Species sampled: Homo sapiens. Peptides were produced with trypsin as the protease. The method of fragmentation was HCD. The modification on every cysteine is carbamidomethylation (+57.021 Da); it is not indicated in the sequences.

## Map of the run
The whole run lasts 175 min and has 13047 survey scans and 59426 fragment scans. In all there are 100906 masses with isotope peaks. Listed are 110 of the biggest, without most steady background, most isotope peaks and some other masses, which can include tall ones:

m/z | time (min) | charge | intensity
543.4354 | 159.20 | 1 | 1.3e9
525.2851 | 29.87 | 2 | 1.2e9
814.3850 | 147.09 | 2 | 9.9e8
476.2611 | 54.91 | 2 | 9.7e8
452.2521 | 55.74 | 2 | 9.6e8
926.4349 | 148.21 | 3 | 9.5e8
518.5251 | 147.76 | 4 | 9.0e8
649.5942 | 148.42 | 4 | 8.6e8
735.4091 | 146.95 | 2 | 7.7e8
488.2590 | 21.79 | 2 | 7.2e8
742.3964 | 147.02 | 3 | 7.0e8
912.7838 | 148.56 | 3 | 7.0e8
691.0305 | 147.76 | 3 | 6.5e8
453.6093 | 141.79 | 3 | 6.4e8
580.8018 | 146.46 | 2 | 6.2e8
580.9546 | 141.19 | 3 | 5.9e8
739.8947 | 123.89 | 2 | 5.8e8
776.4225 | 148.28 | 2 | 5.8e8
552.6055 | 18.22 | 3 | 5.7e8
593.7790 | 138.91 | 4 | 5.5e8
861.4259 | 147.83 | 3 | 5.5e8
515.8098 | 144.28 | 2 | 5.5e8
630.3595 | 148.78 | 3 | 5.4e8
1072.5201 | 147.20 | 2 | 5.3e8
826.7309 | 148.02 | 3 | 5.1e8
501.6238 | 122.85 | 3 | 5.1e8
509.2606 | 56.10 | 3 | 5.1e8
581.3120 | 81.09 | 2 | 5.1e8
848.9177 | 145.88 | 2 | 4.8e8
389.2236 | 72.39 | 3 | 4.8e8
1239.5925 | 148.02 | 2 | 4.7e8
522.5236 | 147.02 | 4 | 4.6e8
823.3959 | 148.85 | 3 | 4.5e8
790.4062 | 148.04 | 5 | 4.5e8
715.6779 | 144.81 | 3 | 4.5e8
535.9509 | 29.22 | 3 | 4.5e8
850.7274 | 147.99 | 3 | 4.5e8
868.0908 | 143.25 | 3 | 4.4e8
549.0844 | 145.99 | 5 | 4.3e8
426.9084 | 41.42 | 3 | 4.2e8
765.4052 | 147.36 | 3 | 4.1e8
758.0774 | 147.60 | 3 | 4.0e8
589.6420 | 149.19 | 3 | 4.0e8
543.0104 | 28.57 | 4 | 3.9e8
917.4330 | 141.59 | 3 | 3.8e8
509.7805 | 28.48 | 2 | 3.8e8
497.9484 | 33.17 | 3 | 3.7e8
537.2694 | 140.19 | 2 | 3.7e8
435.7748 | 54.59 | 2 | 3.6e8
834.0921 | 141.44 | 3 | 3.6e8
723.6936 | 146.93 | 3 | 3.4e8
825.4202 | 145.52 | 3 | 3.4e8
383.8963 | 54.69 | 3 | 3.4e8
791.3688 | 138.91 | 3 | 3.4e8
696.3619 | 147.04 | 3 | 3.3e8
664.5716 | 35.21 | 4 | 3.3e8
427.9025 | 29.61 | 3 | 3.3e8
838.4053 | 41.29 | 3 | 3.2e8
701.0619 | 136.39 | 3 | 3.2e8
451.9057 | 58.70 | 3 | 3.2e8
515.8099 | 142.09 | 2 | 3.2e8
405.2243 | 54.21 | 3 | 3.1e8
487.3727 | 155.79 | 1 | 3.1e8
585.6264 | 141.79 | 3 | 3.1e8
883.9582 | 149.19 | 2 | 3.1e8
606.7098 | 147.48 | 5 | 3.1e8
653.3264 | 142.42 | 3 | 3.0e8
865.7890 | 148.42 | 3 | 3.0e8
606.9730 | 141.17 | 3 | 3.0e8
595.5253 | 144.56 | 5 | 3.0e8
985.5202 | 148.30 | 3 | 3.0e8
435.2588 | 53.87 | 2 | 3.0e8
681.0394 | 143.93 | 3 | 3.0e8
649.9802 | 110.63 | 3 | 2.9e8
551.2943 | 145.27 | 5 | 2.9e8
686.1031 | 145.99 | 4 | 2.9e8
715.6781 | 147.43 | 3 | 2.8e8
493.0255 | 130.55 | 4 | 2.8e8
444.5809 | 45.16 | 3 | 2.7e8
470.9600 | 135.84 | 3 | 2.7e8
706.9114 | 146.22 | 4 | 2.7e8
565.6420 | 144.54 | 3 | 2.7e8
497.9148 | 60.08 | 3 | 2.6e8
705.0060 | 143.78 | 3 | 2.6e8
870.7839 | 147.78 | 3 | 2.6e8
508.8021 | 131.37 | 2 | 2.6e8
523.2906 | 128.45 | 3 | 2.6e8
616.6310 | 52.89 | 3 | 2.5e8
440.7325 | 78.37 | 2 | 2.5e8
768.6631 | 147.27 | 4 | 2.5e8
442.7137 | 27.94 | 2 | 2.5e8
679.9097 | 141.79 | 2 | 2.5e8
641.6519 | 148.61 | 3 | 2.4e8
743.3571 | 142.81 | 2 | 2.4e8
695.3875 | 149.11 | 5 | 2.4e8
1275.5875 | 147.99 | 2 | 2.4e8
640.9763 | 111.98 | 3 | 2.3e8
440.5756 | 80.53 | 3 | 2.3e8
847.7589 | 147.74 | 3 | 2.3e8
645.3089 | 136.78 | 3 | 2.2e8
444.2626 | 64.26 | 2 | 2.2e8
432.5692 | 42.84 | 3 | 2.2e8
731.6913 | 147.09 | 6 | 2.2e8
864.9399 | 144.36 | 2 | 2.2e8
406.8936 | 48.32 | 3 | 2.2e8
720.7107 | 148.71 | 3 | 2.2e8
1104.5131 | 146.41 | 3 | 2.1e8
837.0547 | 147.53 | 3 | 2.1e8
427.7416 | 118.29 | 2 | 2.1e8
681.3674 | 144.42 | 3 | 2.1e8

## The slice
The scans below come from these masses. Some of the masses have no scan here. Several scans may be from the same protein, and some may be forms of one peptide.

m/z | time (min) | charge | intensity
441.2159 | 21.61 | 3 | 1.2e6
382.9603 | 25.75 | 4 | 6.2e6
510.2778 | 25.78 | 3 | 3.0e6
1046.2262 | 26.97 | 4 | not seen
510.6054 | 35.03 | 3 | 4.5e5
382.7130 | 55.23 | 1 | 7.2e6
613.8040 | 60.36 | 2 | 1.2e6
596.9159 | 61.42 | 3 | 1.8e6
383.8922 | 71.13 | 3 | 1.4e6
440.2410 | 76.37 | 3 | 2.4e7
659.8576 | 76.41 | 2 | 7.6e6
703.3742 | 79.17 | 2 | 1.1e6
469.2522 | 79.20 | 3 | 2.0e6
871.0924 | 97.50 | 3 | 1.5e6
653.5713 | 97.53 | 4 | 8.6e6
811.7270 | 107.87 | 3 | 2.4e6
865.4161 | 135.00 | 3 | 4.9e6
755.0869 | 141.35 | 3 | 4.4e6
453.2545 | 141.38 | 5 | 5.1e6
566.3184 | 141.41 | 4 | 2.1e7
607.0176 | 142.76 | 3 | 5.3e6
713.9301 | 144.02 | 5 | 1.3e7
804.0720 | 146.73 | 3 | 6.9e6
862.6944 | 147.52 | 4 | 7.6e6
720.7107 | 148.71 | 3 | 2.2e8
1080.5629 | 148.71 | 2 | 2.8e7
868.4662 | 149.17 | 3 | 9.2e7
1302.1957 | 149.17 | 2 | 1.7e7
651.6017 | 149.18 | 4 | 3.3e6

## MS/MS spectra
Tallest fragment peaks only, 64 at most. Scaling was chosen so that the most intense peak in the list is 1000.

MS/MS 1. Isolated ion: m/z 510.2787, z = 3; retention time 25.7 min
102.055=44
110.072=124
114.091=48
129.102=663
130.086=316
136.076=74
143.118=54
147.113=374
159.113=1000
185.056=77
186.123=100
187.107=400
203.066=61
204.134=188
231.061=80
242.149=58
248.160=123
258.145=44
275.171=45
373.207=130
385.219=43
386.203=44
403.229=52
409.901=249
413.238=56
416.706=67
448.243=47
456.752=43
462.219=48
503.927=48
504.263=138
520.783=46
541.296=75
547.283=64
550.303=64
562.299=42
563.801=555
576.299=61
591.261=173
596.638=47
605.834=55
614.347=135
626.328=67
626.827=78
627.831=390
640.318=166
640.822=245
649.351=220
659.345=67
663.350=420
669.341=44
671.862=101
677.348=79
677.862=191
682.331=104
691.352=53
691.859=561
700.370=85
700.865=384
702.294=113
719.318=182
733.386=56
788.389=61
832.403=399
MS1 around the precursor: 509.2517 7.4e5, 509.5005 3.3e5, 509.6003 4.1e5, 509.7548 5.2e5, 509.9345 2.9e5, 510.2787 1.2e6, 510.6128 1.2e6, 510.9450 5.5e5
Interpreted peaks: 147.11 is y1 +K; 204.13 is y2 +G; 275.17 is y3 +A; 403.23 is y4 +Q; 614.35 is y11^2; 409.90 is y11^3; 671.86 is y12^2 +D; 187.11 is b2 +SV; 456.75 is b8^2; 563.80 is b10^2 +VD; 627.83 is b11^2 +Q; 663.35 is b12^2 +A; 691.86 is b13^2 +G; 129.10 is y1-H2O; 130.09 is y1-NH3; 186.12 is y2-H2O; 258.15 is y3-NH3; 385.22 is y4-H2O; 386.20 is y4-NH3; 605.83 is y11-NH3^2; 448.24 is b8-NH3^2; 159.11 is a2; 242.15 is int(QI)
Peptide: SVDGRQIRVDQAGK (0.99)

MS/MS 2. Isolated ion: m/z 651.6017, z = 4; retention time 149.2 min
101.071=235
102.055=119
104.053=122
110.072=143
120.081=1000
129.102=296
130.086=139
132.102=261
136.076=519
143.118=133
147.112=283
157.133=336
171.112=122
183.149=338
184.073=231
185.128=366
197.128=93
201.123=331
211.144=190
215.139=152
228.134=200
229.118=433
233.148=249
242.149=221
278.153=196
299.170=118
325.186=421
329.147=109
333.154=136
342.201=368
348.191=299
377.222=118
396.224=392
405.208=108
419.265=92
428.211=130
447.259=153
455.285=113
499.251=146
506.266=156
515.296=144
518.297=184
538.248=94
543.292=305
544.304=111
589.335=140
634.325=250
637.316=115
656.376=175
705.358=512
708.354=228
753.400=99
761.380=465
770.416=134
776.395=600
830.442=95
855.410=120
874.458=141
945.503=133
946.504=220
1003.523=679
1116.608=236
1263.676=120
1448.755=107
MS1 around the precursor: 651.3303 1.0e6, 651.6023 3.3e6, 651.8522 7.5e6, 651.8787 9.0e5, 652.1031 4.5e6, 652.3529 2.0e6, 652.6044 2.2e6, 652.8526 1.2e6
Interpreted peaks: 147.11 is y1 +K; 278.15 is y2 +M; 377.22 is y3 +V; 506.27 is y4 +E; 634.33 is y5 +Q; 705.36 is y6 +A; 776.40 is y7 +A; 946.50 is y9 +GL; 1003.52 is y10 +G; 1116.61 is y11 +I; 1263.68 is y12 +F; 1448.76 is y14 +NA; 185.13 is b2 +LA; 348.19 is b3 +Y; 447.26 is b4 +V; 518.30 is b5 +A; 589.34 is b6 +A; 761.38 is b8 +GD; 874.46 is b9 +L; 945.50 is b10 +A; 129.10 is y1-H2O; 130.09 is y1-NH3; 157.13 is a2; 419.27 is a4; 143.12 is int(VA-CO); 171.11 is int(VA); 183.15 is int(PI-CO); 201.12 is int(DL-CO); 211.14 is int(PI); 228.13 is int(IN); 229.12 is int(DL); 242.15 is int(VAA); 299.17 is int(INA); 325.19 is int(PIN); 329.15 is int(AQE); 333.15 is int(NAF); 396.22 is int(APIN); 428.21 is int(AQEV); 543.29 is int(PINAF); 656.38 is int(PINAFI); 101.07 is imm. Q; 102.06 is imm. E; 104.05 is imm. M; 120.08 is imm. F; 136.08 is imm. Y
Peptide: LAYVAAGDLAPINAFIGGLAAQEVMK (0.99)

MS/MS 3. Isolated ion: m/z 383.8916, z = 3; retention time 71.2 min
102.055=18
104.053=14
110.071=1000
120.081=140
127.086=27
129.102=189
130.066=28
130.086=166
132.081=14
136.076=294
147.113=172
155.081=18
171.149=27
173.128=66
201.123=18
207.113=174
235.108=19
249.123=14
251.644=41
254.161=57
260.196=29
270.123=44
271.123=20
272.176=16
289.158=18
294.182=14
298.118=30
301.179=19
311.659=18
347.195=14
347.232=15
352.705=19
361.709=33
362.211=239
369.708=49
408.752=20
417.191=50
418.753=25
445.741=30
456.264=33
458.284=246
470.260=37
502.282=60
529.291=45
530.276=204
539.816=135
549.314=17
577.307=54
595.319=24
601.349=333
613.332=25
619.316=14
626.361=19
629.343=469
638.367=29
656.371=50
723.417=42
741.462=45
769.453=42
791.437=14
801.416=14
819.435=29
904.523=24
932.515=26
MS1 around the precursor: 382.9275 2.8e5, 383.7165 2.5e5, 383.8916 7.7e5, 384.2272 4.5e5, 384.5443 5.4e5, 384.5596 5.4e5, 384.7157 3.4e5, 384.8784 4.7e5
Interpreted peaks: 147.11 is y1 +K; 260.20 is y2 +L; 347.23 is y3 +S; 408.75 is y7^2; 458.28 is y8^2 +V; 539.82 is y9^2 +Y; 235.11 is b2 +AY; 445.74 is b8^2; 502.28 is b9^2 +L; 129.10 is y1-H2O; 130.09 is y1-NH3; 207.11 is a2; 102.06 is imm. E; 136.08 is imm. Y
Peptide: AYVRAELSLK (0.99)

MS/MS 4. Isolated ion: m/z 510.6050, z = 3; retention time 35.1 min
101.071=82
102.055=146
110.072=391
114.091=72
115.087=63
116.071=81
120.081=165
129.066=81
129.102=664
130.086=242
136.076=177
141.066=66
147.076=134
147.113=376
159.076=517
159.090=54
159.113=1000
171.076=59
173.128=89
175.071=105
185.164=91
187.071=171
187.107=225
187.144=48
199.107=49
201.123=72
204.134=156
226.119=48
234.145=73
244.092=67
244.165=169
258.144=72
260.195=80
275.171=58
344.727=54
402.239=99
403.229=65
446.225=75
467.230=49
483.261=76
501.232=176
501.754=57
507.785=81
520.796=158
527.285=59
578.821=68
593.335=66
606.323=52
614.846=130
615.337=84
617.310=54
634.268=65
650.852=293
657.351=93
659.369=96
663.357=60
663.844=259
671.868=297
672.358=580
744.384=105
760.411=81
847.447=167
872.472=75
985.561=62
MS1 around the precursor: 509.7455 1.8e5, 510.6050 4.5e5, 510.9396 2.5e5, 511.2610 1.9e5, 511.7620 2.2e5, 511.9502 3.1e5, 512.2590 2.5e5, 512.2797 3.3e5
Compared with scan 1, the neutral mass is about 0.98 Da heavier. Shared peaks include scan 1's b2, y1, y2, y3 and y4. Shifted by that mass, divided by the ion's charge: scan 1's b12^2 to 663.84, y11^2 to 614.85, y12^2 to 672.36.
Interpreted peaks: 147.11 is y1 +K; 204.13 is y2 +G; 275.17 is y3 +A; 403.23 is y4 +Q; 507.79 is y9^2; 614.85 is y11^2 +GR[+0.9840]; 672.36 is y12^2 +D; 187.11 is b2 +SV; 663.84 is b12^2; 129.10 is y1-H2O; 130.09 is y1-NH3; 258.14 is y3-NH3; 501.23 is y5-NH3; 606.32 is y11-NH3^2; 663.36 is y12-H2O^2; 159.11 is a2; 101.07 is imm. Q
Peptide: SVDGR[+0.9840]QIRVDQAGK (0.65); or SVDGRQ[+0.9840]IRVDQAGK (0.15); or another sequence or form (0.20)
These differ only in where the modification sits.

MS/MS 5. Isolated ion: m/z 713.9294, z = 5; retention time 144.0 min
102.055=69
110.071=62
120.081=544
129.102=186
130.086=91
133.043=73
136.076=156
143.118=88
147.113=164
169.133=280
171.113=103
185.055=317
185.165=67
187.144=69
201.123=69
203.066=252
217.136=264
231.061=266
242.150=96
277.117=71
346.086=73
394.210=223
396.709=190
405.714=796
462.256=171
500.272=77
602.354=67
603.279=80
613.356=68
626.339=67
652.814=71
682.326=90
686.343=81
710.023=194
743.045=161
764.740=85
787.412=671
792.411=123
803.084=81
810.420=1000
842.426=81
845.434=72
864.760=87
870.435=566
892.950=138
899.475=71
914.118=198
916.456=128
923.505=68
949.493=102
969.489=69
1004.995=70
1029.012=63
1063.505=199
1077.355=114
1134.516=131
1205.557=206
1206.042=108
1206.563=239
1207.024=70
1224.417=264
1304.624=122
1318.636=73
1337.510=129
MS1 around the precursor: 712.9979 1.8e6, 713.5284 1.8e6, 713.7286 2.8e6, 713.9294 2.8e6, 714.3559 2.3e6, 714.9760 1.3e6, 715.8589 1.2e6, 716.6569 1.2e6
Interpreted peaks: 147.11 is y1 +K; 626.34 is y5; 810.42 is y7 +PS; 405.71 is y7^2; 923.51 is y8 +I; 462.26 is y8^2; 892.95 is y15^2; 1029.01 is y18^2 +ASN; 686.34 is y18^3; 710.02 is y19^3 +A; 743.05 is y20^3 +V; 231.06 is b2 +DD; 346.09 is b3 +D; 1077.36 is b9; 1224.42 is b10 +F; 1337.51 is b11 +I; 129.10 is y1-H2O; 130.09 is y1-NH3; 792.41 is y7-H2O; 396.71 is y7-H2O^2; 203.07 is a2; 143.12 is int(VA-CO); 171.11 is int(VA); 242.15 is int(VAA); 102.06 is imm. E; 110.07 is imm. H; 120.08 is imm. F; 136.08 is imm. Y
Peptide: DDDSNFHMDFIVAASNLRAENYDIPSADRHK at M+2 (0.85); or another sequence or form (0.15)

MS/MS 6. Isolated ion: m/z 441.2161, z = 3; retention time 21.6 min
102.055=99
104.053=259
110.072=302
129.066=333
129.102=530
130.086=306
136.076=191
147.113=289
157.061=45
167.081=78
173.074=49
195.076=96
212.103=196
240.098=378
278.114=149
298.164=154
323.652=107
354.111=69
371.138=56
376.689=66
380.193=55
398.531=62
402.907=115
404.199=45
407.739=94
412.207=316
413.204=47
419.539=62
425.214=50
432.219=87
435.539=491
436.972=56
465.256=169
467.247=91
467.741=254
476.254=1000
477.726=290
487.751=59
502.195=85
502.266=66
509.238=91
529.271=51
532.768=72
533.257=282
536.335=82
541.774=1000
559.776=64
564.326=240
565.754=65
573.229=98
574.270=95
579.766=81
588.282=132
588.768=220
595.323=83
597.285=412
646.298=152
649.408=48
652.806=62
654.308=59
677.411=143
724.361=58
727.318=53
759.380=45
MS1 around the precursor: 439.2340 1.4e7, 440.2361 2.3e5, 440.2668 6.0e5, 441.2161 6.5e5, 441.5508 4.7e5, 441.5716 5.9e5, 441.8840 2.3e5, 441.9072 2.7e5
Interpreted peaks: 147.11 is y1 +K; 595.32 is y4 +YRE; 298.16 is y4^2; 724.36 is y5 +E; 476.25 is y7^2 +AR; 541.77 is y8^2 +M; 240.10 is b2 +[-17.0265]-QQ; 371.14 is b3 +M; 727.32 is b6 +ARE; 129.10 is y1-H2O; 130.09 is y1-NH3; 432.22 is y6-NH3^2; 467.25 is y7-H2O^2; 467.74 is y7-NH3^2; 532.77 is y8-H2O^2; 533.26 is y8-NH3^2; 597.29 is y9-NH3^2; 354.11 is b3-NH3; 212.10 is a2; 435.54 is precursor-NH3^3; 102.06 is imm. E; 104.05 is imm. M; 136.08 is imm. Y
Peptide: [-17.0265]-QQMAREYREK (0.98)

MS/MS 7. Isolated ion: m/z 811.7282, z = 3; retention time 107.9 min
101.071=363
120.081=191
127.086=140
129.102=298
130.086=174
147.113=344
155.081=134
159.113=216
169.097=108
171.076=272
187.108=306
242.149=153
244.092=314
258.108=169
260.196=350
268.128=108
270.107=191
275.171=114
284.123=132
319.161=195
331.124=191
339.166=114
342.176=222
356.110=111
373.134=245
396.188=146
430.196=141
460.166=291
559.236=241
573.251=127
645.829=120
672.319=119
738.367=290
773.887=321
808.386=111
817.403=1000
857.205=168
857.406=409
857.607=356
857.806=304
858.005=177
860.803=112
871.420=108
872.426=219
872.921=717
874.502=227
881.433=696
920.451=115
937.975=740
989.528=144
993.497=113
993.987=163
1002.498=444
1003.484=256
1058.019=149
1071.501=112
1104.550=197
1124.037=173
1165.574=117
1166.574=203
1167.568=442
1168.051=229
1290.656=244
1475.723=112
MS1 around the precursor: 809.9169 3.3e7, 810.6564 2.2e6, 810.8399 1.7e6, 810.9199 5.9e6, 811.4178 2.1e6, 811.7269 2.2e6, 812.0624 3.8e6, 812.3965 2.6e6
Interpreted peaks: 147.11 is y1 +K; 260.20 is y2 +L; 874.50 is y7; 989.53 is y8 +D; 1104.55 is y9 +D; 1290.66 is y11 +SV; 645.83 is y11^2; 1475.72 is y13 +NA; 738.37 is y13^2; 773.89 is y14^2 +A; 817.40 is y15^2 +S; 881.43 is y16^2 +Q; 937.98 is y17^2 +L; 1002.50 is y18^2 +E; 1124.04 is y20^2 +DQ; 187.11 is b2 +VS; 430.20 is b4 +DQ; 559.24 is b5 +E; 672.32 is b6 +L; 129.10 is y1-H2O; 130.09 is y1-NH3; 872.43 is y16-H2O^2; 872.92 is y16-NH3^2; 993.50 is y18-H2O^2; 993.99 is y18-NH3^2; 1058.02 is y19-NH3^2; 169.10 is b2-H2O; 284.12 is b3-H2O; 159.11 is a2; 242.15 is int(LQ); 244.09 is int(DQ); 258.11 is int(QE); 331.12 is int(SDQ); 373.13 is int(DQE); 460.17 is int(SDQE); 101.07 is imm. Q
Peptide: VSDQELQSANASVDDSRLEELK (0.99)

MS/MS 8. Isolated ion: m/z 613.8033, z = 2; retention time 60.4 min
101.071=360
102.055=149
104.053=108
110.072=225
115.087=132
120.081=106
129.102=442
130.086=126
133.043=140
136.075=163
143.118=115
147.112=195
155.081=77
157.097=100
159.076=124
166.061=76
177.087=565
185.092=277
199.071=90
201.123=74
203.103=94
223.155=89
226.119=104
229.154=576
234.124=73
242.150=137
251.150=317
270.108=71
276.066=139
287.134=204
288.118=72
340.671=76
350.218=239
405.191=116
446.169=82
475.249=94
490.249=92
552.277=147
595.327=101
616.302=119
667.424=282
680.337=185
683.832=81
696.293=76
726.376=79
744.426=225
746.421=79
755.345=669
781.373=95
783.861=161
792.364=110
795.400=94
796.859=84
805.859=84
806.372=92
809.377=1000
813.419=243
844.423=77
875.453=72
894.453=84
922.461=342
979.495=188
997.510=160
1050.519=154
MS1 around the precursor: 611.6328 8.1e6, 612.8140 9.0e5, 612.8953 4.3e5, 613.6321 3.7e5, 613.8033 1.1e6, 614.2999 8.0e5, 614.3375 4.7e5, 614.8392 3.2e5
Interpreted peaks: 177.09 is y2 +SA; 251.15 is b2 +IH; 350.22 is b3 +V; 552.28 is b5 +SD; 680.34 is b6 +Q; 340.67 is b6^2; 809.38 is b7 +E; 405.19 is b7^2; 922.46 is b8 +L; 1050.52 is b9 +Q; 159.08 is y2-H2O; 287.13 is y3-H2O; 288.12 is y3-NH3; 223.16 is a2; 101.07 is imm. Q; 102.06 is imm. E; 110.07 is imm. H
Peptide: IHVSDQELQSA (0.99)

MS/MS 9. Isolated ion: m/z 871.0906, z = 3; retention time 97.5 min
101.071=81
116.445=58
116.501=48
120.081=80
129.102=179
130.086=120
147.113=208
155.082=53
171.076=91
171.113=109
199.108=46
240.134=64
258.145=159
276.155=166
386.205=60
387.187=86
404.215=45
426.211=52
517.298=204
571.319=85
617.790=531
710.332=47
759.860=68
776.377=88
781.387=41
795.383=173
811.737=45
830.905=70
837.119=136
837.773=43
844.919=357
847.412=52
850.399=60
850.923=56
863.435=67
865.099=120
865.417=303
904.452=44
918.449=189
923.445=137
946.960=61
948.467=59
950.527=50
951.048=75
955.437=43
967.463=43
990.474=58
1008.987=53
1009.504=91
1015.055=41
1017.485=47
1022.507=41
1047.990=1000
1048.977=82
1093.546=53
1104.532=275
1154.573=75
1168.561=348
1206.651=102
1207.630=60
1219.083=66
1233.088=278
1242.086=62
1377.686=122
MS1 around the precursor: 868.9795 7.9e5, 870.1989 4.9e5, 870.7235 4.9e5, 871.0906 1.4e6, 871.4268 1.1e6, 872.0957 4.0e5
Interpreted peaks: 147.11 is y1 +K; 276.16 is y2 +E; 404.22 is y3 +Q; 517.30 is y4 +L; 776.38 is y7 +GSD; 923.45 is y8 +F; 1022.51 is y9 +V; 1093.55 is y10 +A; 1377.69 is y13 +GQV; 617.79 is b9^2; 710.33 is b11^2 +GQ; 759.86 is b12^2 +V; 795.38 is b13^2 +A; 844.92 is b14^2 +V; 918.45 is b15^2 +F; 946.96 is b16^2 +G; 990.47 is b17^2 +S; 1047.99 is b18^2 +D; 1104.53 is b19^2 +L; 1168.56 is b20^2 +Q; 1233.09 is b21^2 +E; 129.10 is y1-H2O; 130.09 is y1-NH3; 258.15 is y2-H2O; 386.21 is y3-H2O; 387.19 is y3-NH3; 865.42 is precursor-NH3^3; 171.11 is int(VA); 101.07 is imm. Q; 120.08 is imm. F
Peptide: CLQRQNRYDGQVAVFGSDLQEK (0.99)

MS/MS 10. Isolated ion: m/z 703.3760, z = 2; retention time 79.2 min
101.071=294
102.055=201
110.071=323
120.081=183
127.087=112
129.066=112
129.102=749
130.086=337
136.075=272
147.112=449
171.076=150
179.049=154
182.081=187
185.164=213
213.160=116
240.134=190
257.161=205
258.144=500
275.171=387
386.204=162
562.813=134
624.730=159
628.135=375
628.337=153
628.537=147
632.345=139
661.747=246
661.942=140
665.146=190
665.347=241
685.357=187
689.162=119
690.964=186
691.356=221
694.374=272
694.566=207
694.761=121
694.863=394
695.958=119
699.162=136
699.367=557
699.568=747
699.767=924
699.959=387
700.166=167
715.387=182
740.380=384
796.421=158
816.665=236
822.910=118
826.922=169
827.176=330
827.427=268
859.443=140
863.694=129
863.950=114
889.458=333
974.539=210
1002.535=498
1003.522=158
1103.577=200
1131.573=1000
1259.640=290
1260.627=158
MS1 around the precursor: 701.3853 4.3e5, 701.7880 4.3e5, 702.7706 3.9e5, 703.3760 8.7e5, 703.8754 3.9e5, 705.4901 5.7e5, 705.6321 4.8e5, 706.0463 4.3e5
Interpreted peaks: 147.11 is y1 +K; 275.17 is y2 +Q; 691.36 is y6; 715.39 is b6; 889.46 is b8 +SS; 1002.54 is b9 +I; 1131.57 is b10 +E; 1259.64 is b11 +Q; 129.10 is y1-H2O; 130.09 is y1-NH3; 257.16 is y2-H2O; 258.14 is y2-NH3; 386.20 is y3-H2O; 974.54 is a9; 1103.58 is a10; 694.37 is precursor-H2O^2; 694.86 is precursor-NH3^2; 101.07 is imm. Q; 102.06 is imm. E
Peptide: SSWRVVSSIEQK (0.90)

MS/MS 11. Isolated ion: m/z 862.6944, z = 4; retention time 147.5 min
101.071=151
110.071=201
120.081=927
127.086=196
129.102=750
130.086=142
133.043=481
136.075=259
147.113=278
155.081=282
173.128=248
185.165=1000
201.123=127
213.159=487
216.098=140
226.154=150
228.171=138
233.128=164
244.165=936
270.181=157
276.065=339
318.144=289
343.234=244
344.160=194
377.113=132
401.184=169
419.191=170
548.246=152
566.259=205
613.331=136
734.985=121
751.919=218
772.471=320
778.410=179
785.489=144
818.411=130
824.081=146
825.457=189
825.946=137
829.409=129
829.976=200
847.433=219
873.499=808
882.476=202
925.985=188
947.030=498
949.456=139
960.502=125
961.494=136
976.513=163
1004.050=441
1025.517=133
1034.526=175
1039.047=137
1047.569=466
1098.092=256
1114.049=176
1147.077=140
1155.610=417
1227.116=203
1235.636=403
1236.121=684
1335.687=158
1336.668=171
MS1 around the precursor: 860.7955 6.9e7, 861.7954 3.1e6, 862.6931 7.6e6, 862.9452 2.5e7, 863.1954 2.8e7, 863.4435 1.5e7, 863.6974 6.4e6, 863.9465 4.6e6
Interpreted peaks: 147.11 is y1 +K; 244.17 is y2 +P; 343.23 is y3 +V; 785.49 is y7; 772.47 is y14^2; 829.98 is y15^2 +D; 873.50 is y16^2 +S; 947.03 is y17^2 +F; 1004.05 is y18^2 +N; 1047.57 is y19^2 +S; 1098.09 is y20^2 +T; 1155.61 is y21^2 +D; 1235.64 is y22^2 +C; 824.08 is y22^3; 1335.69 is y24^2 +SI; 213.16 is b2 +VL; 270.18 is b3 +G; 778.41 is b7; 129.10 is y1-H2O; 130.09 is y1-NH3; 226.15 is y2-H2O; 1039.05 is y19-NH3^2; 1147.08 is y21-NH3^2; 1227.12 is y22-NH3^2; 613.33 is b6-H2O; 847.43 is b8-H2O; 960.50 is b9-H2O; 185.17 is a2; 127.09 is int(GP-CO); 155.08 is int(GP); 173.13 is int(SI-CO); 201.12 is int(SI); 216.10 is int(SQ); 228.17 is int(VK); 276.07 is int(CD); 318.14 is int(GPY); 377.11 is int(CDT); 419.19 is int(GPYT); 101.07 is imm. Q; 120.08 is imm. F; 133.04 is imm. C(cam); 136.08 is imm. Y
Peptide: VLGPYTFSICDTSNFSDYIRGGIVSQVKVPK (0.99)

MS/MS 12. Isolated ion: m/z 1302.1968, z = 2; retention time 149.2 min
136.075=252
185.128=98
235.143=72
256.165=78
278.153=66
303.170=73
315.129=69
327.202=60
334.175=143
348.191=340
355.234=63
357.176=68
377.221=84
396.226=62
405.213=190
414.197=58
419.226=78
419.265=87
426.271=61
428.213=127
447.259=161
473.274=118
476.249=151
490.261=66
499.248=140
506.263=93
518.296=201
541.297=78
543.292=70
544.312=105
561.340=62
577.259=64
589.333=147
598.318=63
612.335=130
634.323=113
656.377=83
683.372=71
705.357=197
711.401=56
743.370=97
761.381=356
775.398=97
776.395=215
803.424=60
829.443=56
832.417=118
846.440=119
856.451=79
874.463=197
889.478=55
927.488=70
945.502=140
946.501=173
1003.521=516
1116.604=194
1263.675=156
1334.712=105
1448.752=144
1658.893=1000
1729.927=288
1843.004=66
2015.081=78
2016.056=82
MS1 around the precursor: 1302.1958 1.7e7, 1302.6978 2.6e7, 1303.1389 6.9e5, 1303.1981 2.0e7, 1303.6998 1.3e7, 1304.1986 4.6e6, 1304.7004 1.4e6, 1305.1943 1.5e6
Same neutral mass as scan 2, in a different charge state and at about the same time. Recurring here: scan 2's y5, y6, y7, y9, y10, y11, y12 and y14.
Interpreted peaks: 278.15 is y2 +MK; 377.22 is y3 +V; 506.26 is y4 +E; 634.32 is y5 +Q; 705.36 is y6 +A; 776.40 is y7 +A; 889.48 is y8 +L; 946.50 is y9 +G; 1003.52 is y10 +G; 1116.60 is y11 +I; 1263.68 is y12 +F; 1334.71 is y13 +A; 1448.75 is y14 +N; 1658.89 is y16 +PI; 1729.93 is y17 +A; 1843.00 is y18 +L; 185.13 is b2 +LA; 348.19 is b3 +Y; 447.26 is b4 +V; 518.30 is b5 +A; 589.33 is b6 +A; 761.38 is b8 +GD; 874.46 is b9 +L; 945.50 is b10 +A; 743.37 is b8-H2O; 856.45 is b9-H2O; 927.49 is b10-H2O; 419.27 is a4; 561.34 is a6; 256.17 is int(LAA); 315.13 is int(AAGD); 334.18 is int(AYV); 357.18 is int(QEV); 396.23 is int(APIN); 405.21 is int(AYVA); 428.21 is int(AQEV); 543.29 is int(PINAF); 656.38 is int(PINAFI); 136.08 is imm. Y
Peptide: LAYVAAGDLAPINAFIGGLAAQEVMK (0.99)

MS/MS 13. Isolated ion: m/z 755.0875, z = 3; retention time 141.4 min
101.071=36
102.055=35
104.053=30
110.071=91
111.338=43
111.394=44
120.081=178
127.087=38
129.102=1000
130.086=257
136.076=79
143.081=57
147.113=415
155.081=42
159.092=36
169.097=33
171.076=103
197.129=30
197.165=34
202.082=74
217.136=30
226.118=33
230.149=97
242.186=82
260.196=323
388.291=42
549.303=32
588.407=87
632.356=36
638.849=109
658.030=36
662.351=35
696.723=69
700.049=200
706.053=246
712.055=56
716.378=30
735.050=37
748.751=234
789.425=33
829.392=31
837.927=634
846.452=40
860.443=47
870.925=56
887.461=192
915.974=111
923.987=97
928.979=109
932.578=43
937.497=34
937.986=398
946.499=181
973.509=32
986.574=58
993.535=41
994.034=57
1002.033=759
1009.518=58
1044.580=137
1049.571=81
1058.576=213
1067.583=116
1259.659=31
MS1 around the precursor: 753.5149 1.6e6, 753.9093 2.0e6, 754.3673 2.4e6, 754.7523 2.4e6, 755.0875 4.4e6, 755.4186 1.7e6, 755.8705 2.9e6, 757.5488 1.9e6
Interpreted peaks: 147.11 is y1 +K; 260.20 is y2 +L; 388.29 is y3 +K; 588.41 is y5 +VT; 986.57 is y8 +PWD; 202.08 is b2 +SN; 860.44 is b7; 638.85 is b10^2 +LFR; 837.93 is b13^2 +PWD; 887.46 is b14^2 +V; 937.99 is b15^2 +T; 1002.03 is b16^2 +K; 1058.58 is b17^2 +L; 129.10 is y1-H2O; 130.09 is y1-NH3; 242.19 is y2-H2O; 1259.66 is b10-NH3; 928.98 is b15-H2O^2; 1049.57 is b17-H2O^2; 748.75 is precursor-H2O^3; 230.15 is int(TK); 101.07 is imm. Q; 120.08 is imm. F; 159.09 is imm. W
Peptide: SNLNRQFLFRPWDVTKLK at M+1 (0.99)

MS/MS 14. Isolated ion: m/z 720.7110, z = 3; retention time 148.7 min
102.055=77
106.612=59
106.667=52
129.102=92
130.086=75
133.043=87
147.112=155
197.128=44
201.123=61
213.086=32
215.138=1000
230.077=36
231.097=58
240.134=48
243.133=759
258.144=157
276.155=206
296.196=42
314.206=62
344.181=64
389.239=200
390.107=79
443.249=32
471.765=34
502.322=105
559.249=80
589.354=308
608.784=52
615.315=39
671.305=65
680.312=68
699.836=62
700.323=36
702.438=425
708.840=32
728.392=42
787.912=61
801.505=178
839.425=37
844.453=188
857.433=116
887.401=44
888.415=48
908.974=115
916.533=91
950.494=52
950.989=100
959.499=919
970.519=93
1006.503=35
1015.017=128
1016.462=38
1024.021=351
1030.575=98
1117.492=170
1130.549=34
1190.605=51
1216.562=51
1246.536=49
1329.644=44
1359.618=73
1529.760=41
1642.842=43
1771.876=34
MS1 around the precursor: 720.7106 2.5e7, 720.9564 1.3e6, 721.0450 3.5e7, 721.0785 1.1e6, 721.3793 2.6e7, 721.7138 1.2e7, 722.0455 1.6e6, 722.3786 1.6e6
Interpreted peaks: 147.11 is y1 +K; 276.16 is y2 +E; 389.24 is y3 +L; 502.32 is y4 +L; 589.35 is y5 +S; 702.44 is y6 +L; 801.51 is y7 +V; 916.53 is y8 +D; 1030.58 is y9 +N; 1190.61 is y10 +C; 787.91 is y13^2 +RDI; 844.45 is y14^2 +L; 908.97 is y15^2 +E; 959.50 is y16^2 +T; 1024.02 is y17^2 +E; 243.13 is b2 +IE; 344.18 is b3 +T; 857.43 is b7; 970.52 is b8 +I; 1130.55 is b9 +C; 1359.62 is b11 +ND; 680.31 is b11^2; 1771.88 is b15; 129.10 is y1-H2O; 130.09 is y1-NH3; 258.14 is y2-H2O; 950.49 is y16-H2O^2; 950.99 is y16-NH3^2; 1015.02 is y17-H2O^2; 839.43 is b7-H2O; 671.31 is b11-H2O^2; 215.14 is a2; 201.12 is int(LS); 213.09 is int(ET-H2O); 230.08 is int(ND); 231.10 is int(ET); 296.20 is int(LSL-H2O); 314.21 is int(LSL); 390.11 is int(CND); 443.25 is int(SLLE); 102.06 is imm. E; 133.04 is imm. C(cam)
Peptide: IETELRDICNDVLSLLEK (0.99)

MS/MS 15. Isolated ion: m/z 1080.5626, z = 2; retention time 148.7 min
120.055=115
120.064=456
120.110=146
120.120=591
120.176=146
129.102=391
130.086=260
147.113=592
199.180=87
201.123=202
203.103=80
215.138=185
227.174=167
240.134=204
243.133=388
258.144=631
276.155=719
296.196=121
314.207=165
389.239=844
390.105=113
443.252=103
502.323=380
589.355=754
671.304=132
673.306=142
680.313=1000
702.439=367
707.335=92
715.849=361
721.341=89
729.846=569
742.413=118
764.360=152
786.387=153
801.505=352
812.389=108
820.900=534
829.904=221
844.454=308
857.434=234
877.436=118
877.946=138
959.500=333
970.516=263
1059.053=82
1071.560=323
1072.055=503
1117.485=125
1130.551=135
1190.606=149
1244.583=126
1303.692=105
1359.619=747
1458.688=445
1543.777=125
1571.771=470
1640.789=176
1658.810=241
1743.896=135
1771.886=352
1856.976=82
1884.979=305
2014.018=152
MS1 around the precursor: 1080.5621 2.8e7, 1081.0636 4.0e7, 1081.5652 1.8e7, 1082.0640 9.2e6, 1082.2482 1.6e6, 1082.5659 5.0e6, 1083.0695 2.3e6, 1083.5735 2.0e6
The same neutral mass as scan 14, at another charge and at about the same time. Recurring here: that scan's y3, y4, y5, y6, y7, y10, y14^2 and y16^2.
Interpreted peaks: 147.11 is y1 +K; 276.16 is y2 +E; 389.24 is y3 +L; 502.32 is y4 +L; 589.36 is y5 +S; 702.44 is y6 +L; 801.51 is y7 +V; 1190.61 is y10 +CND; 1303.69 is y11 +I; 844.45 is y14^2 +LRD; 959.50 is y16^2 +TE; 243.13 is b2 +IE; 742.41 is b6; 857.43 is b7 +D; 970.52 is b8 +I; 1130.55 is b9 +C; 1244.58 is b10 +N; 1359.62 is b11 +D; 680.31 is b11^2; 1458.69 is b12 +V; 729.85 is b12^2; 1571.77 is b13 +L; 786.39 is b13^2; 1658.81 is b14 +S; 829.90 is b14^2; 1771.89 is b15 +L; 1884.98 is b16 +L; 2014.02 is b17 +E; 129.10 is y1-H2O; 130.09 is y1-NH3; 258.14 is y2-H2O; 671.30 is b11-H2O^2; 1640.79 is b14-H2O; 820.90 is b14-H2O^2; 877.44 is b15-H2O^2; 215.14 is a2; 1543.78 is a13; 1743.90 is a15; 1856.98 is a16; 1071.56 is precursor-H2O^2; 1072.06 is precursor-NH3^2; 199.18 is int(LL-CO); 201.12 is int(LS); 227.17 is int(LL); 296.20 is int(LSL-H2O); 314.21 is int(LSL); 390.11 is int(CND); 443.25 is int(SLLE)
Peptide: IETELRDICNDVLSLLEK (0.99)

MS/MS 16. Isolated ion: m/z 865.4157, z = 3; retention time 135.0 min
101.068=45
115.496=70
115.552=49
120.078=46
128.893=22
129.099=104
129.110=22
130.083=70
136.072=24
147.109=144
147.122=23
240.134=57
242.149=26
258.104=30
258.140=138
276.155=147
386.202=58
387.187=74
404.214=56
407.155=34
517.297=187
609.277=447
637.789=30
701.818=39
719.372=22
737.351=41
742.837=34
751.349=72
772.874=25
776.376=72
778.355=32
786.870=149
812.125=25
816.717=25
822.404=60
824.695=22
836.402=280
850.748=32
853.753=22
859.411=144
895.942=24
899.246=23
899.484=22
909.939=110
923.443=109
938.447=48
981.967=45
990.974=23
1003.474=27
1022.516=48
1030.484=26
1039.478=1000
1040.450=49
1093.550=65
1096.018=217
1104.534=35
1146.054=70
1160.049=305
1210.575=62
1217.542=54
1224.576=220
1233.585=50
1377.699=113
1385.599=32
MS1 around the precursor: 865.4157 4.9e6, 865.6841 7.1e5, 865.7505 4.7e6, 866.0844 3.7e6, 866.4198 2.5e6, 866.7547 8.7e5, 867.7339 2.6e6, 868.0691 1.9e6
Interpreted peaks: 276.16 is y2 +EK; 404.21 is y3 +Q; 517.30 is y4 +L; 776.38 is y7 +GSD; 923.44 is y8 +F; 1022.52 is y9 +V; 1093.55 is y10 +A; 1377.70 is y13 +GQV; 1217.54 is b9; 609.28 is b9^2; 637.79 is b10^2 +G; 701.82 is b11^2 +Q; 751.35 is b12^2 +V; 786.87 is b13^2 +A; 836.40 is b14^2 +V; 909.94 is b15^2 +F; 938.45 is b16^2 +G; 981.97 is b17^2 +S; 1039.48 is b18^2 +D; 1096.02 is b19^2 +L; 1160.05 is b20^2 +Q; 1224.58 is b21^2 +E; 386.20 is y3-H2O; 387.19 is y3-NH3; 1385.60 is b11-NH3; 742.84 is b12-NH3^2; 778.36 is b13-NH3^2; 859.41 is precursor-H2O^3; 242.15 is int(LQ); 407.16 is int(FGSD)
Peptide: CLQRQN[-17.0265]RYDGQVAVFGSDLQEK (0.35); or CLQ[-17.0265]RQNRYDGQVAVFGSDLQEK (0.20); or CLQRQ[-17.0265]NRYDGQVAVFGSDLQEK (0.20); or another sequence or form (0.25)
These differ only in where the modification sits.

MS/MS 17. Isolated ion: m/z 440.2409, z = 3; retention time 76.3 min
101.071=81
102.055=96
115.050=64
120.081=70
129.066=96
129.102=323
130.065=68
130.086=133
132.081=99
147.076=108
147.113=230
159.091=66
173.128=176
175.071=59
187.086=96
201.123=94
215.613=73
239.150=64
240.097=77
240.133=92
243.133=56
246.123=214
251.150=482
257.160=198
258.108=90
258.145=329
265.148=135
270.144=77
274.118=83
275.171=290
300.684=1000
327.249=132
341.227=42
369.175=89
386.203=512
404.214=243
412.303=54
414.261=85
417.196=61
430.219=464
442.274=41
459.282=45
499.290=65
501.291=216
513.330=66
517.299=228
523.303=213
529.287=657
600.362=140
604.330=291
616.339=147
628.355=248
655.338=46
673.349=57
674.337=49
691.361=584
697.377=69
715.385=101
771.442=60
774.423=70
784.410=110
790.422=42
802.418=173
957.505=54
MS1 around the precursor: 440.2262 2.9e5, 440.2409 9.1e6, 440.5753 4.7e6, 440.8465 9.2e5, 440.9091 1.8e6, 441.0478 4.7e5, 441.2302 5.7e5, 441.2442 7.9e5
Against scan 10, this peptide measures about 87.04 Da lighter. Shared peaks include scan 10's y1, y2 and y6. Moved by the same mass: scan 10's b6 to 628.36 (b5 here), b8 to 802.42 (b7 here).
Interpreted peaks: 147.11 is y1 +K; 275.17 is y2 +Q; 404.21 is y3 +E; 517.30 is y4 +I; 604.33 is y5 +S; 691.36 is y6 +S; 790.42 is y7 +V; 523.30 is y9^2 +RV; 616.34 is y10^2 +W; 274.12 is b2 +SW; 430.22 is b3 +R; 215.61 is b3^2; 529.29 is b4 +V; 265.15 is b4^2; 628.36 is b5 +V; 715.39 is b6 +S; 802.42 is b7 +S; 129.10 is y1-H2O; 130.09 is y1-NH3; 257.16 is y2-H2O; 258.15 is y2-NH3; 386.20 is y3-H2O; 499.29 is y4-H2O; 673.35 is y6-H2O; 674.34 is y6-NH3; 697.38 is b6-H2O; 784.41 is b7-H2O; 246.12 is a2; 501.29 is a4; 600.36 is a5; 774.42 is a7; 147.08 is int(SS-CO); 173.13 is int(SI-CO); 175.07 is int(SS); 201.12 is int(SI); 240.10 is int(EQ-H2O); 243.13 is int(IE); 258.11 is int(EQ); 417.20 is int(SSIE); 442.27 is int(RVVS); 101.07 is imm. Q; 102.06 is imm. E; 159.09 is imm. W
Peptide: SWRVVSSIEQK (0.99)

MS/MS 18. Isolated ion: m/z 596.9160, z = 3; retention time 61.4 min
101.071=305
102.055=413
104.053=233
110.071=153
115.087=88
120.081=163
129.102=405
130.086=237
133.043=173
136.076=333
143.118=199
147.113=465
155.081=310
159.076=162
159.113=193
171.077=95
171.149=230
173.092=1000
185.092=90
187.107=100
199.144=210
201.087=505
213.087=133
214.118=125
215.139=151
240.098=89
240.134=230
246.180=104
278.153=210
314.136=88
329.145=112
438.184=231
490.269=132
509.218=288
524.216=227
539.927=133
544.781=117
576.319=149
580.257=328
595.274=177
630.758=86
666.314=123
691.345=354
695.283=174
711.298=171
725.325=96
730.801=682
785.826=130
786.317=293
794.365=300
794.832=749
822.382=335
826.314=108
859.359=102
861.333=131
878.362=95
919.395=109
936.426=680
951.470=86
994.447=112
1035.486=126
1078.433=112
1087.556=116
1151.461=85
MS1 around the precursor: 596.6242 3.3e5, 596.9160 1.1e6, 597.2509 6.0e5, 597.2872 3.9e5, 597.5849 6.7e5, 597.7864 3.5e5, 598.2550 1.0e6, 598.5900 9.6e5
Interpreted peaks: 147.11 is y1 +K; 278.15 is y2 +M; 438.18 is y3 +C; 509.22 is y4 +A; 580.26 is y5 +A; 711.30 is y6 +M; 630.76 is y10^2; 695.28 is y11^2 +E; 730.80 is y12^2 +A; 794.83 is y13^2 +Q; 859.36 is y14^2 +E; 201.09 is b2 +AE; 329.15 is b3 +Q; 1078.43 is b9; 129.10 is y1-H2O; 130.09 is y1-NH3; 785.83 is y13-H2O^2; 786.32 is y13-NH3^2; 173.09 is a2; 101.07 is imm. Q; 102.06 is imm. E; 104.05 is imm. M; 133.04 is imm. C(cam); 136.08 is imm. Y
Peptide: AEQAERYDDMAACMK (0.99)

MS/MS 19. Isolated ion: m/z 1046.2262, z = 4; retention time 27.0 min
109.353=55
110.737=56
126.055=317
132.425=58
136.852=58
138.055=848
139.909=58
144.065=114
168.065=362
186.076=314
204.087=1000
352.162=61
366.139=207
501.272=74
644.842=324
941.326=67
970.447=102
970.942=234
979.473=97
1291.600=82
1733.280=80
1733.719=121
Interpreted peaks: no ion series assigned
Peptide: unknown

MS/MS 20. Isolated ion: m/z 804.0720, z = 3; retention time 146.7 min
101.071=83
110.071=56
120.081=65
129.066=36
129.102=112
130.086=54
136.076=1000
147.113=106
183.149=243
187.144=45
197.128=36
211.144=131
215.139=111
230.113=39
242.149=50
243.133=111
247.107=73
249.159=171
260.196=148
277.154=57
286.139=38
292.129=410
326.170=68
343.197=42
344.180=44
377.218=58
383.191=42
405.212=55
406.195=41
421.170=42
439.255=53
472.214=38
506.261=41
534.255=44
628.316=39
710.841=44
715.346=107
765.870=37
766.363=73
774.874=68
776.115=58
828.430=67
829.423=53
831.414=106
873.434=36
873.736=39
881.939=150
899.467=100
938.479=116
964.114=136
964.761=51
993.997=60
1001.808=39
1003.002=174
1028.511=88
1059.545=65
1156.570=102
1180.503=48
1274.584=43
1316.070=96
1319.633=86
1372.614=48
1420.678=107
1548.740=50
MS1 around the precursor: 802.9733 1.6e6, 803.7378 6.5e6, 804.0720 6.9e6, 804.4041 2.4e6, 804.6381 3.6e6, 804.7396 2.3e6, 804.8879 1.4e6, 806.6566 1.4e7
Interpreted peaks: 472.21 is y5; 628.32 is y6 +R; 715.35 is y7 +S; 828.43 is y8 +L; 899.47 is y9 +A; 1028.51 is y10 +E; 1156.57 is y11 +Q; 1319.63 is y12 +Y; 1420.68 is y13 +T; 710.84 is y13^2; 1548.74 is y14 +Q; 774.87 is y14^2; 831.41 is y15^2 +L; 881.94 is y16^2 +T; 938.48 is y17^2 +L; 1003.00 is y18^2 +E; 1059.55 is y19^2 +I; 129.07 is b2 +GA; 292.13 is b3 +Y; 405.21 is b4 +I; 534.26 is b5 +E; 230.11 is y3-H2O; 765.87 is y14-H2O^2; 766.36 is y14-NH3^2; 994.00 is y18-H2O^2; 101.07 is a2; 377.22 is a4; 506.26 is a5; 187.14 is int(LT-CO); 197.13 is int(LT-H2O); 215.14 is int(LT); 242.15 is int(LQ); 243.13 is int(IE); 249.16 is int(YI-CO); 277.15 is int(YI); 326.17 is int(ELT-H2O); 343.20 is int(TLQ); 344.18 is int(ELT); 406.20 is int(YIE); 421.17 is int(YQE); 110.07 is imm. H; 136.08 is imm. Y
Peptide: GAYIELTLQTYQEALSRHSAAS at M+1 (0.99)

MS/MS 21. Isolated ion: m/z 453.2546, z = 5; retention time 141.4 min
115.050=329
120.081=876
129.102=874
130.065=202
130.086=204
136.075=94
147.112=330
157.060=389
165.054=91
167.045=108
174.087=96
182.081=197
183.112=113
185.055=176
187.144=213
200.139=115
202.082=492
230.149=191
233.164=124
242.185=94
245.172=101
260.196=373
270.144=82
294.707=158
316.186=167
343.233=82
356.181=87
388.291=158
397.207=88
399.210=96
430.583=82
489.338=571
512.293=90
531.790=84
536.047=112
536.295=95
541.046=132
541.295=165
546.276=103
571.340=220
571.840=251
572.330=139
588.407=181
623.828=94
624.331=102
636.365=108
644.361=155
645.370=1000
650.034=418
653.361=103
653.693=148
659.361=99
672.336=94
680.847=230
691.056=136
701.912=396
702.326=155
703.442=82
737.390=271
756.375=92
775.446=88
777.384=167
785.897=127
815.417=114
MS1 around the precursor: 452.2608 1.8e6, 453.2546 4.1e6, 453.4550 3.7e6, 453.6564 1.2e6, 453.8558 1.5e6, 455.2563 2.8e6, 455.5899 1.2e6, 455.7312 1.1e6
Interpreted peaks: 147.11 is y1 +K; 260.20 is y2 +L; 388.29 is y3 +K; 489.34 is y4 +T; 245.17 is y4^2; 588.41 is y5 +V; 294.71 is y5^2; 571.84 is y9^2; 645.37 is y10^2 +F; 430.58 is y10^3; 701.91 is y11^2 +L; 775.45 is y12^2 +F; 650.03 is y15^3 +NRQ; 202.08 is b2 +SN; 129.10 is y1-H2O; 130.09 is y1-NH3; 242.19 is y2-H2O; 636.37 is y10-H2O^2; 185.06 is b2-NH3; 174.09 is a2; 230.15 is int(TK); 343.23 is int(TKL); 399.21 is int(NRQ); 512.29 is int(LNRQ); 546.28 is int(NRQF); 120.08 is imm. F
Peptide: SNLNRQFLFRPWDVTKLK (0.99)

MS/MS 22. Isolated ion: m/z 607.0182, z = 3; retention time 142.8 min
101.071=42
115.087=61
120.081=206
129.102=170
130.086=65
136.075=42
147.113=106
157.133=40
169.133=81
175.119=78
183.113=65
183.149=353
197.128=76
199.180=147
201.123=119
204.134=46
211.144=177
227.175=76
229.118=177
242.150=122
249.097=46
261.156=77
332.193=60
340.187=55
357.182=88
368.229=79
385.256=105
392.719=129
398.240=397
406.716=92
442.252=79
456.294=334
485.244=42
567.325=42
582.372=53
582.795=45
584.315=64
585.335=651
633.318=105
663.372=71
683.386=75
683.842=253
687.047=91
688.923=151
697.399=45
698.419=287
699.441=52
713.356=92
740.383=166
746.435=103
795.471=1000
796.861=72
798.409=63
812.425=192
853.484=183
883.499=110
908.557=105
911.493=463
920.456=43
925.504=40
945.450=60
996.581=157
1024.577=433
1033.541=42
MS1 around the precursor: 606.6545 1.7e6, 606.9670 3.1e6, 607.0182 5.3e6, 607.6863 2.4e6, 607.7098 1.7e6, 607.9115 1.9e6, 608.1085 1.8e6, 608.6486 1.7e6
Interpreted peaks: 175.12 is y1 +R; 385.26 is y3 +PI; 456.29 is y4 +A; 585.34 is y5 +E; 698.42 is y6 +I; 795.47 is y7 +P; 398.24 is y7^2; 908.56 is y8 +L; 688.92 is y12^2; 746.44 is y13^2 +D; 853.48 is y15^2 +DV; 229.12 is b2 +LD; 713.36 is b6; 357.18 is b6^2; 812.43 is b7 +V; 406.72 is b7^2; 911.49 is b8 +V; 1024.58 is b9 +L; 368.23 is y3-NH3; 567.33 is y5-H2O; 201.12 is a2; 883.50 is a8; 996.58 is a9; 183.15 is int(LP-CO); 211.14 is int(LP); 340.19 is int(PIE); 485.24 is int(VDNR)
Peptide: LDVDNRVVLPIEAPIR (0.99)

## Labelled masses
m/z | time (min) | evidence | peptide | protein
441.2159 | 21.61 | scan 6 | [-17.0265]-QQMAREYREK | YWHAZ
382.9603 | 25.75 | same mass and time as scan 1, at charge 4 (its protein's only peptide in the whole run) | SVDGRQIRVDQAGK | CIRBP (rests on one peptide)
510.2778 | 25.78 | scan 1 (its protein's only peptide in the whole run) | SVDGRQIRVDQAGK | CIRBP (rests on one peptide)
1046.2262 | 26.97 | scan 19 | unassigned | -
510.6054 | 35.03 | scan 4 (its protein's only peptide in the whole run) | SVDGR[+0.9840]QIRVDQAGK (site uncertain) | CIRBP (rests on one peptide)
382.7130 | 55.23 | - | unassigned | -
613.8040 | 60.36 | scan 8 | IHVSDQELQSA | UBA1
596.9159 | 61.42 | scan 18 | AEQAERYDDMAACMK | YWHAZ
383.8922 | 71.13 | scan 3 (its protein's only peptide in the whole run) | AYVRAELSLK | ZC3H7A (rests on one peptide)
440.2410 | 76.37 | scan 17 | SWRVVSSIEQK | YWHAZ
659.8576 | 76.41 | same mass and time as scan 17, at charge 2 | SWRVVSSIEQK | YWHAZ
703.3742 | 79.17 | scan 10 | SSWRVVSSIEQK | YWHAZ
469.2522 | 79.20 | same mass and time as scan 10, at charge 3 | SSWRVVSSIEQK | YWHAZ
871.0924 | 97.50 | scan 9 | CLQRQNRYDGQVAVFGSDLQEK | UBA1
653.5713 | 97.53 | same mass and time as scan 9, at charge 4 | CLQRQNRYDGQVAVFGSDLQEK | UBA1
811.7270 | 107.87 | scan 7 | VSDQELQSANASVDDSRLEELK | UBA1
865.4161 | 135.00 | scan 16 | CLQRQN[-17.0265]RYDGQVAVFGSDLQEK (only a guess) | UBA1, if the peptide is right
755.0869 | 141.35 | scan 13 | SNLNRQFLFRPWDVTKLK at M+1 | UBA1
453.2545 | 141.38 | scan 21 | SNLNRQFLFRPWDVTKLK | UBA1
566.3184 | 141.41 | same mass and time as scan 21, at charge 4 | SNLNRQFLFRPWDVTKLK | UBA1
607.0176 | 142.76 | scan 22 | LDVDNRVVLPIEAPIR | MT-CO2
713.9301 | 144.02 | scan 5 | DDDSNFHMDFIVAASNLRAENYDIPSADRHK at M+2 | UBA1
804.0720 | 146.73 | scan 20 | GAYIELTLQTYQEALSRHSAAS at M+1 | MRPS22
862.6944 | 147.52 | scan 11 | VLGPYTFSICDTSNFSDYIRGGIVSQVKVPK | UBA1
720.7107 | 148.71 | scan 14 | IETELRDICNDVLSLLEK | YWHAZ
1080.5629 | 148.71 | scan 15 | IETELRDICNDVLSLLEK | YWHAZ
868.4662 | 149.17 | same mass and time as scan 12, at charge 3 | LAYVAAGDLAPINAFIGGLAAQEVMK | UBA1
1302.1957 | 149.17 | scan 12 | LAYVAAGDLAPINAFIGGLAAQEVMK | UBA1
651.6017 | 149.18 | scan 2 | LAYVAAGDLAPINAFIGGLAAQEVMK | UBA1

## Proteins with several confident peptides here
- Scans 2, 5, 7, 8, 9, 11, 12, 13 and 21: 7 peptides of Ubiquitin-like modifier-activating enzyme 1 (UBA1, P22314). These scans cover residues 269-299, 386-411, 444-465, 511-528, 807-830 and 852-882 of its 1058 residues. Scan 16 may belong here too.
- Scans 6, 10, 14, 15, 17 and 18: 5 peptides of 14-3-3 protein zeta/delta (YWHAZ, P63104). These scans cover residues 13-27, 57-68 and 76-103 of its 245 residues.